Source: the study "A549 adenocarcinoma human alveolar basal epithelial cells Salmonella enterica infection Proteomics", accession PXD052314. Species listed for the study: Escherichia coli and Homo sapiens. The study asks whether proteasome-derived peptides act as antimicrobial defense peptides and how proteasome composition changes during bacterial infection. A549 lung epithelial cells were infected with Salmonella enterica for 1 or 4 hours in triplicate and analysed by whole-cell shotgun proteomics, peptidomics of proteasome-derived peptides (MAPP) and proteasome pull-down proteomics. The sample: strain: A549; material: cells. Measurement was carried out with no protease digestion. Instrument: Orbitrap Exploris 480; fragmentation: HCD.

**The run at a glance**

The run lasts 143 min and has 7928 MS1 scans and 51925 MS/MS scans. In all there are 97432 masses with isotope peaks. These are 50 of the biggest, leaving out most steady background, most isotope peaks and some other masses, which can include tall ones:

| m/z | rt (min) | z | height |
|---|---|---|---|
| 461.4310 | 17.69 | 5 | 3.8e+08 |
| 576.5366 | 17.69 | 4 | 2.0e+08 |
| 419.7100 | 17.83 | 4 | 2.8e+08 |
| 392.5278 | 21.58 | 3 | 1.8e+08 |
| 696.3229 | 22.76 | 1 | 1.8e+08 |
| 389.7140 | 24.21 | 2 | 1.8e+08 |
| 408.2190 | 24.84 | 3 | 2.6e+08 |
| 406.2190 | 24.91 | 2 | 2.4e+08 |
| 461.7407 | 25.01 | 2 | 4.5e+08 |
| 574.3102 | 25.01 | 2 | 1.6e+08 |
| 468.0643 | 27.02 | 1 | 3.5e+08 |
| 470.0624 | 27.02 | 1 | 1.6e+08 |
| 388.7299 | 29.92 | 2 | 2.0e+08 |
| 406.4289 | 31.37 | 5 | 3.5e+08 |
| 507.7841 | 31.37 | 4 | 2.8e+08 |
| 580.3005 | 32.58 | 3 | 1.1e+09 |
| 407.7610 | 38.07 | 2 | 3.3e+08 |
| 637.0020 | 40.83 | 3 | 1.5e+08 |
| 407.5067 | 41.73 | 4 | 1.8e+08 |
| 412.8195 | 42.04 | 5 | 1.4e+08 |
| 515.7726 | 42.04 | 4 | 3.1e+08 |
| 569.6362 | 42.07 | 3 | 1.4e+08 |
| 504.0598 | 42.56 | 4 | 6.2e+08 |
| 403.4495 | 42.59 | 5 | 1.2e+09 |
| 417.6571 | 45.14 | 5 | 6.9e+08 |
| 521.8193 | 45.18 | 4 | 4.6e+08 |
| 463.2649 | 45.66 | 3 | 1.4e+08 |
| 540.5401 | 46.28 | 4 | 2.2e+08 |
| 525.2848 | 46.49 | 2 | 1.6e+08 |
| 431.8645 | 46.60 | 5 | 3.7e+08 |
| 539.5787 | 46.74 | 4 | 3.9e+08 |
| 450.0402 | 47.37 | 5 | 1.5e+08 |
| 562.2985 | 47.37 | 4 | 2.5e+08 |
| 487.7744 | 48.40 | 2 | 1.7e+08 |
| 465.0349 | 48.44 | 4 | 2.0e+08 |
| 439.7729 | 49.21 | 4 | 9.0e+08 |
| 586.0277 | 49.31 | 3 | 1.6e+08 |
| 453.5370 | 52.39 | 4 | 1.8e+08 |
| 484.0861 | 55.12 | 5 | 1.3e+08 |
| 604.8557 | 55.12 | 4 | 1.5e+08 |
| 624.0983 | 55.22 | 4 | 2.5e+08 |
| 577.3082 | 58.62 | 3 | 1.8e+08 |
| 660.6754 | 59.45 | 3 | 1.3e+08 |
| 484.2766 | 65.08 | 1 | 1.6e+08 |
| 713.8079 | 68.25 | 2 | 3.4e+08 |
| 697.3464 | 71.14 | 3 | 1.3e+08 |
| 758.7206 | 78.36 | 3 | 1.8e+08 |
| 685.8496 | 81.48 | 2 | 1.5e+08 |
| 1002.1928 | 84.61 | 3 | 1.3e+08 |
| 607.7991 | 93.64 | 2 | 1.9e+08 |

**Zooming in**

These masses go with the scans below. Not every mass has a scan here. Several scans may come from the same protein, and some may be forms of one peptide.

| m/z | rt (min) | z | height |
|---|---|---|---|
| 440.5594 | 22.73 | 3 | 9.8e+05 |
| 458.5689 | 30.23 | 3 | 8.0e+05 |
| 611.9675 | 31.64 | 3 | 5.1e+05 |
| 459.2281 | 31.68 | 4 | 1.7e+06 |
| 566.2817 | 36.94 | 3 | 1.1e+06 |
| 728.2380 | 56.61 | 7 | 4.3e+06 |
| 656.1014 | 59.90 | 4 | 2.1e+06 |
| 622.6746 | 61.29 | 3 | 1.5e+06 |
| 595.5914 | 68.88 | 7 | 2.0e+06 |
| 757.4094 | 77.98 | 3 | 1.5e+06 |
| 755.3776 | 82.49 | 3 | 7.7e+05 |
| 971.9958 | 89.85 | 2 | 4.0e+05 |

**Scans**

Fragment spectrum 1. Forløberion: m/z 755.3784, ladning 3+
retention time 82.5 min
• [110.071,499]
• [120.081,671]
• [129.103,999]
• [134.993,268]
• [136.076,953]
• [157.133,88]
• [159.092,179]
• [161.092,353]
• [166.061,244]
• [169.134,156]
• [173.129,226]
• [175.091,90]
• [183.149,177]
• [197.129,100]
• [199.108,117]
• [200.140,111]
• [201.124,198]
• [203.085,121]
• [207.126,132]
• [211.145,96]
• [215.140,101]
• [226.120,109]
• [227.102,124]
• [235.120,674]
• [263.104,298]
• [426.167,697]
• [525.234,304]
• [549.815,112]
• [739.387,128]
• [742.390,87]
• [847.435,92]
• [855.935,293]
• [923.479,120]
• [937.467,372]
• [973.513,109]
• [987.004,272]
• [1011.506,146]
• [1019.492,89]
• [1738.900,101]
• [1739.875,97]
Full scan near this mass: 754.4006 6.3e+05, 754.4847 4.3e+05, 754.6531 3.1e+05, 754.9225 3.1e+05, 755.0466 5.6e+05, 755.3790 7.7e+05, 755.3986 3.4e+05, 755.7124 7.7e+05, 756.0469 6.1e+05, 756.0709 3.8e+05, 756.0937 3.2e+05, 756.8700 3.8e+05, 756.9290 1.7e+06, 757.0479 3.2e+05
Fragment ions:
136.076  imm. Y
235.120  b2
120.081  imm. F
110.071  imm. H
937.467  b16^2+
161.092  y2
263.104  int. FD
855.935  b15^2+
987.004  b17^2+
183.149  int. PL-CO
207.126  a2
203.085  int. MA
215.140  int. LT
197.129  int. LT-H2O
211.145  int. PL
175.091  int. MA-CO
Rank 1: PHPLTFDVNNPLHLDYVMAA
Estimated confidence: good

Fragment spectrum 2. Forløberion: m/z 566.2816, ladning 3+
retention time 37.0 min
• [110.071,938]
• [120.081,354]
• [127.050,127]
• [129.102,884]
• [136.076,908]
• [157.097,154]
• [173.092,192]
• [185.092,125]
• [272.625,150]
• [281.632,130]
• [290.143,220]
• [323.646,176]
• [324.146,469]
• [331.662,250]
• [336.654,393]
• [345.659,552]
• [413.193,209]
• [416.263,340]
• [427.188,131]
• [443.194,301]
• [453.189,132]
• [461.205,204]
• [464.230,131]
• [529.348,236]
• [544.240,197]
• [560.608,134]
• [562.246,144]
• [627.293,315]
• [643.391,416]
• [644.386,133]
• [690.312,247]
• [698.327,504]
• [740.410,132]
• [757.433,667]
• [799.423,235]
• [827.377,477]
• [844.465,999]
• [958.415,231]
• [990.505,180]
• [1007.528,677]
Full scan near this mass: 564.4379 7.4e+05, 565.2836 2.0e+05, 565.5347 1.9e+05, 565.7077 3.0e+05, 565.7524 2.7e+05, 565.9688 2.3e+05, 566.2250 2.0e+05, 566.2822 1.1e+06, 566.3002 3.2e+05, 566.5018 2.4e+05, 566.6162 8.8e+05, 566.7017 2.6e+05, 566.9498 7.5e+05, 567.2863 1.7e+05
Fragment ions:
844.465  y7
110.071  imm. H
136.076  imm. Y
1007.528  y8
757.433  y6
345.659  b5^2+
324.146  b2
643.391  y5
336.654  b5-H2O^2+
416.263  y3
443.194  b3-H2O
690.312  b5
529.348  y4
461.205  b3
544.240  b4-H2O
990.505  y8-NH3
272.625  b4-H2O^2+
560.608  prec-NH3^3+
740.410  y6-NH3
427.188  b6^2+
281.632  b4^2+
Rank 1: HWHTQYSNNIRQL
Estimated confidence: firm

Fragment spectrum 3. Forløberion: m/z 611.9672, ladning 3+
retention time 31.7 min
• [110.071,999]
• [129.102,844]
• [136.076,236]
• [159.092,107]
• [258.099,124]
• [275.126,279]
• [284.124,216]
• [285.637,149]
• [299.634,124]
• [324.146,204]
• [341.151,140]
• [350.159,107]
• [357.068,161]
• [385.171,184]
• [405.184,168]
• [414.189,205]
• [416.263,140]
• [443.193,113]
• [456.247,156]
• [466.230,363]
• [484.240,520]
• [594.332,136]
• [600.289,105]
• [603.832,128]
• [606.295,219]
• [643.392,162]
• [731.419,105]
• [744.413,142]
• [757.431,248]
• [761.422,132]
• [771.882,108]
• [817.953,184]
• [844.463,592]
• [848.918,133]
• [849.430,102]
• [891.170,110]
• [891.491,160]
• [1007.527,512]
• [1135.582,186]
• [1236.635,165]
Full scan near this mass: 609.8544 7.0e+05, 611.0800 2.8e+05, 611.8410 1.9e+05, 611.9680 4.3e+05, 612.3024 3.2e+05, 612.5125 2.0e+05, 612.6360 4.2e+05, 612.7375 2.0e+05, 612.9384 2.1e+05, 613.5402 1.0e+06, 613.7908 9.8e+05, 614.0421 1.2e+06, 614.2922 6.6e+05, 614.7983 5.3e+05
Against scan 2, the neutral mass is about 137.06 Da heavier. Recurring here: scan 2's y3, y5, y6, y7 and y8. Shifted by that mass, divided by the ion's charge: scan 2's b4^2+ to 350.159 (b5^2+ here), b5^2+ to 414.189 (b6^2+ here).
Fragment ions:
110.071  imm. H
844.463  y7
1007.527  y8
275.126  b2
757.431  y6
136.076  imm. Y
606.295  prec-NH3^3+
414.189  b6^2+
324.146  int. HW
1135.582  y9
405.184  b6-H2O^2+
1236.635  y10
643.392  y5
341.151  b5-H2O^2+
416.263  y3
848.918  y13^2+
299.634  b4^2+
443.193  b3-H2O
771.882  y12-NH3^2+
159.092  imm. W
350.159  b5^2+
Rank 1: HHWHTQYSNNIRQL
Estimated confidence: firm

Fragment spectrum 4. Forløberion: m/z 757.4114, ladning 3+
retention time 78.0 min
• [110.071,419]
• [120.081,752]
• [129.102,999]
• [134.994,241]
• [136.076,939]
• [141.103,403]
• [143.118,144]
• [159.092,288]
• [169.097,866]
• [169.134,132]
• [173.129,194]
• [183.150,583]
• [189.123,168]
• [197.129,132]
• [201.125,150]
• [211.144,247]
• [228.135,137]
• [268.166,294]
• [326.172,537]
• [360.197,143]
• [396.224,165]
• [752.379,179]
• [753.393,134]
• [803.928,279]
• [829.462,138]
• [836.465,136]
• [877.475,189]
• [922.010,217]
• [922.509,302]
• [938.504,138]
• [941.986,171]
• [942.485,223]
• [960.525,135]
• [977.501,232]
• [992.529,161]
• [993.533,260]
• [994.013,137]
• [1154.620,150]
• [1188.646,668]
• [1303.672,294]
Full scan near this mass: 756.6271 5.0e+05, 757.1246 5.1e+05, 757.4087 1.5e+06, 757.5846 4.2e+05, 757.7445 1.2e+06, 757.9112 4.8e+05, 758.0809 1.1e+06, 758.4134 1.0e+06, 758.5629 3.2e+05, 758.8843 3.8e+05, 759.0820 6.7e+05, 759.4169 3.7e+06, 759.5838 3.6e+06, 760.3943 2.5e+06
Fragment ions:
136.076  imm. Y
169.097  b2
141.103  a2
268.166  b3
752.379  b7
189.123  y2
396.224  b4
Rank 1: PAVQQNNLDEDLIRKLAYVA
Estimated confidence: good

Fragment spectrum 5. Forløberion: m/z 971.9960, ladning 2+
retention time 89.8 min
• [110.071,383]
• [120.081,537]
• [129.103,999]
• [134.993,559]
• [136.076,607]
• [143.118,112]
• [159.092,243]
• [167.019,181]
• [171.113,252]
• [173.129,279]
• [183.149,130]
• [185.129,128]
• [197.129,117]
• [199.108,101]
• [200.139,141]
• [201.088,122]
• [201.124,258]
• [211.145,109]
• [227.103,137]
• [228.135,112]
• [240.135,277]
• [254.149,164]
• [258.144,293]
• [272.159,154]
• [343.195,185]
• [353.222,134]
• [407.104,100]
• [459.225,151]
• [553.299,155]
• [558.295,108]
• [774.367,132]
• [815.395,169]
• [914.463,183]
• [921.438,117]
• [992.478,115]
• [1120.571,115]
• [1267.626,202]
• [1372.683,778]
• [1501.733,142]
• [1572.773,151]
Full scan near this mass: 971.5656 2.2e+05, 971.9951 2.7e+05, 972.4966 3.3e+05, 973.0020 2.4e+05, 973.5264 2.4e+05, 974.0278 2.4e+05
Fragment ions:
1372.683  y12
120.081  imm. F
258.144  b3
240.135  b3-H2O
171.113  b2
914.463  y8
815.395  y7
553.299  b6-H2O
1572.773  y14
459.225  int. PDFV
1501.733  y13
353.222  b4-H2O
143.118  a2
558.295  int. PDFVV
Rank 1: VASLAEPDFVVTDFAKFS
Estimated confidence: good

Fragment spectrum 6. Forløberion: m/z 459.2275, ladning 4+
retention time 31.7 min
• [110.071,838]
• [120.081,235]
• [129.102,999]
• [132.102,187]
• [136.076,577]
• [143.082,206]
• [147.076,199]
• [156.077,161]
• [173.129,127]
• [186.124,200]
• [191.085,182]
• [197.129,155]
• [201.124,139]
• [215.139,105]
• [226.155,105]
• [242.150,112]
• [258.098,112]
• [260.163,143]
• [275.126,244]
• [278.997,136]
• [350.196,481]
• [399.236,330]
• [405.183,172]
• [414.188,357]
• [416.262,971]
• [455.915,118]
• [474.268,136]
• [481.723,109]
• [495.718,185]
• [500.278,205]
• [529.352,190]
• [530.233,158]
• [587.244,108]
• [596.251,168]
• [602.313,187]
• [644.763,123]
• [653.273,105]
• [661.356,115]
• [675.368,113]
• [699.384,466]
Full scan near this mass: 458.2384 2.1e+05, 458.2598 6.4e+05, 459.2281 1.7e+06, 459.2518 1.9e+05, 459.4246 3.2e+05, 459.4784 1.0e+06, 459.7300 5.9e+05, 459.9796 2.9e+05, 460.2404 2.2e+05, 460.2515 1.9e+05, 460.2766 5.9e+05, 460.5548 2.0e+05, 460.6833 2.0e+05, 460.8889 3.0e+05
Same neutral mass as scan 3, at another charge and at about the same time. The peaks in common include that scan's b2, b6^2+ and y3.
Fragment ions:
416.262  y3
110.071  imm. H
136.076  imm. Y
414.188  b6^2+
399.236  y3-NH3
275.126  b2
529.352  y4
132.102  y1
495.718  b7^2+
405.183  b6-H2O^2+
596.251  b9^2+
530.233  b8-H2O^2+
260.163  y2
644.763  b10-NH3^2+
242.150  y2-H2O
587.244  b9-H2O^2+
653.273  b10^2+
Rank 1: HHWHTQYSNNIRQL
Estimated confidence: firm

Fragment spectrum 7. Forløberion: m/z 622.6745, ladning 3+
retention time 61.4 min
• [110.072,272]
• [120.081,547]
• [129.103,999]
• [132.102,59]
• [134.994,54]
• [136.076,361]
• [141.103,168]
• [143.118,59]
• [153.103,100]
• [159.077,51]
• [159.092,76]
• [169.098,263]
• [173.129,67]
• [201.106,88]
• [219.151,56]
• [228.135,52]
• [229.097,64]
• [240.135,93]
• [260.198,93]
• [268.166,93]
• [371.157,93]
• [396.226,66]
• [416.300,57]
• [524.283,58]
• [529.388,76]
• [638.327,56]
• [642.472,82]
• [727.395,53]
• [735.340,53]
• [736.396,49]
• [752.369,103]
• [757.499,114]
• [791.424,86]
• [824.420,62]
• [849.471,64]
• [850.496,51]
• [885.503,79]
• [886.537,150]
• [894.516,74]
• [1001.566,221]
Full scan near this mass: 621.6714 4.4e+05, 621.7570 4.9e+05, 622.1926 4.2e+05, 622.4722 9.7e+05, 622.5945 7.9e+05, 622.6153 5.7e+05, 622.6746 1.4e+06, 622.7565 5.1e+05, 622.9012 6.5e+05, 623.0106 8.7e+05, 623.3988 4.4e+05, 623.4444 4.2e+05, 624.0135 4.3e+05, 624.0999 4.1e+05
Compared with scan 4, the neutral mass is about 404.21 Da lighter. Shared peaks include scan 4's b2, b3, b4 and b7.
Fragment ions:
169.098  b2
1001.566  y8
141.103  a2
886.537  y7
757.499  y6
752.369  b7
268.166  b3
260.198  y2
791.424  y13-NH3^2+
642.472  y5
529.388  y4
396.226  b4
849.471  y14^2+
132.102  y1
524.283  b5
416.300  y3
638.327  b6
727.395  y12-NH3^2+
735.340  b7-NH3
Rank 1: PAVQQNNLDEDLIRKL
Estimated confidence: firm

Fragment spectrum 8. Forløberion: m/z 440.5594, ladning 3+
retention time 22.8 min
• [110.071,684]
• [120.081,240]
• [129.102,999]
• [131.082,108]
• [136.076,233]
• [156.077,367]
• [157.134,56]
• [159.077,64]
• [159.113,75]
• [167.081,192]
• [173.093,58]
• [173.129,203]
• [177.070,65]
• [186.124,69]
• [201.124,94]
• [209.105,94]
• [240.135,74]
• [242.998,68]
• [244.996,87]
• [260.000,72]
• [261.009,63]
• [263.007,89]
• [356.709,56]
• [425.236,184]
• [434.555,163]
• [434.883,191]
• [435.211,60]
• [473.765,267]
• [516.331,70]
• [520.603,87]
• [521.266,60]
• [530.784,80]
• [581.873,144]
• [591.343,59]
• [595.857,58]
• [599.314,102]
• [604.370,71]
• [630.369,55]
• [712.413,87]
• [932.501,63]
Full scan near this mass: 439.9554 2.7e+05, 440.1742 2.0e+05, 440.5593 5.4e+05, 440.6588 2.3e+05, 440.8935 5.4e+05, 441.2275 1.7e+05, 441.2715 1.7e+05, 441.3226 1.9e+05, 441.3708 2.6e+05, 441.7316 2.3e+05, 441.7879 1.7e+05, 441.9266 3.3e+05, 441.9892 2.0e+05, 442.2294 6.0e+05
Fragment ions:
110.071  imm. H
156.077  y1
473.765  y8^2+
434.883  prec-NH3^3+
425.236  y7^2+
434.555  prec-H2O^3+
599.314  y5
712.413  y6
530.784  y9^2+
356.709  y6^2+
Rank 1: QMNPHIRVTSH
Estimated confidence: firm

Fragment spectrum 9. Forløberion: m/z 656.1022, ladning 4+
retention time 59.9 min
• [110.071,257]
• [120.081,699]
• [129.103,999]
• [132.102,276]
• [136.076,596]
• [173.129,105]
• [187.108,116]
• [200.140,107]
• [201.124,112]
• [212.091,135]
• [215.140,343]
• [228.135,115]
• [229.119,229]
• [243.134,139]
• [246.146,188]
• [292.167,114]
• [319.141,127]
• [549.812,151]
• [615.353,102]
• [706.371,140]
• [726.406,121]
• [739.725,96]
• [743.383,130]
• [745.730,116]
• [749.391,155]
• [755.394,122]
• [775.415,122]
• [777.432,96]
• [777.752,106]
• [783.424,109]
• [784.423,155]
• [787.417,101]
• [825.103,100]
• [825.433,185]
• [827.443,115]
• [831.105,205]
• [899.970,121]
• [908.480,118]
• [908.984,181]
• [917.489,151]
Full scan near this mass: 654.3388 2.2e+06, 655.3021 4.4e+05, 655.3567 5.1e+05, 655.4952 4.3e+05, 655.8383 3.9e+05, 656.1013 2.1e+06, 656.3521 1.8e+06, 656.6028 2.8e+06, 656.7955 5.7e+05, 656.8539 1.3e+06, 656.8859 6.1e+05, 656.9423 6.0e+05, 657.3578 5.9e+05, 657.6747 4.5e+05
Fragment ions:
120.081  imm. F
136.076  imm. Y
215.140  a2
132.102  y1
110.071  imm. H
229.119  y2-NH3
246.146  y2
908.984  b15^2+
784.423  y13^2+
706.371  y12^2+
243.134  b2
319.141  int. NGF
775.415  b13-NH3^2+
726.406  b12^2+
899.970  b15-H2O^2+
228.135  y2-H2O
827.443  b14^2+
292.167  int. YK
615.353  b5-H2O
Rank 1: ELYKVVQGHRQLDSYKNGFLNL
Estimated confidence: good

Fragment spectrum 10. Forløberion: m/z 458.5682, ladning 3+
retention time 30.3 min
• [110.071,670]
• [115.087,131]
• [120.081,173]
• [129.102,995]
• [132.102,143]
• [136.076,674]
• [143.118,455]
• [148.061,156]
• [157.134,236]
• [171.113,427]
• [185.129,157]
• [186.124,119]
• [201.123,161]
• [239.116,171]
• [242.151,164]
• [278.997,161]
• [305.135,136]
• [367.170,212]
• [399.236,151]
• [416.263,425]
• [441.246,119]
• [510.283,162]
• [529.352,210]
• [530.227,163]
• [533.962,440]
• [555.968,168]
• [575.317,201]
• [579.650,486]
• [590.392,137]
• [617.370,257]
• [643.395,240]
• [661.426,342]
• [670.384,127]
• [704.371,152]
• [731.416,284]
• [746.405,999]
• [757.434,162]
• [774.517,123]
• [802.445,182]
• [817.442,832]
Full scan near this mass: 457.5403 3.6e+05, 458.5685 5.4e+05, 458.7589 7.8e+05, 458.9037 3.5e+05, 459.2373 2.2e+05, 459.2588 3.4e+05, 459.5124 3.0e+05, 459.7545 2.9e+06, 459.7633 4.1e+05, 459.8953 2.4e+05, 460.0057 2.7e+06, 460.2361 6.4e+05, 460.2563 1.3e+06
Against scan 2, this peptide measures about 323.14 Da lighter. Shared peaks include scan 2's y3, y4, y5 and y6. Moved by the same mass: scan 2's b5 to 367.170 (b3 here).
Fragment ions:
136.076  imm. Y
110.071  imm. H
416.263  y3
643.395  y5
367.170  b3
529.352  y4
239.116  b2
242.151  y2-H2O
530.227  b4
757.434  y6
399.236  y3-NH3
132.102  y1
Rank 1: HTQYSNNIRQL
Estimated confidence: firm

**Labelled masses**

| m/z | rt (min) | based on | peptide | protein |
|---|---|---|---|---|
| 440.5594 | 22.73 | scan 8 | QMNPHIRVTSH | UBA1 |
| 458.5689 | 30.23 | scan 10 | HTQYSNNIRQL | UBA1 |
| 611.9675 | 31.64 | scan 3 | HHWHTQYSNNIRQL | UBA1 |
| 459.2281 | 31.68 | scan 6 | HHWHTQYSNNIRQL | UBA1 |
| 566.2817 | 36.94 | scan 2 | HWHTQYSNNIRQL | UBA1 |
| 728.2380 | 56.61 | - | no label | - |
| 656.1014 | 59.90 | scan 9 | ELYKVVQGHRQLDSYKNGFLNL | UBA1 |
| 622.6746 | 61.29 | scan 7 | PAVQQNNLDEDLIRKL | UBA1 |
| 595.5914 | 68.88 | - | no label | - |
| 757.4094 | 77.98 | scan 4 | PAVQQNNLDEDLIRKLAYVA | UBA1 |
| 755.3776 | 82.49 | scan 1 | PHPLTFDVNNPLHLDYVMAA | UBA1 |
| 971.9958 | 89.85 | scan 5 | VASLAEPDFVVTDFAKFS | UBA1 |

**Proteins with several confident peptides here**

- Scans 1, 2, 3, 4, 5, 6, 7, 8, 9 and 10: 9 peptides of Ubiquitin-like modifier-activating enzyme 1 (UBA1, P22314). These scans cover residues 307-324, 371-390, 538-548, 712-725, 749-768 and 908-929 of its 1058 residues.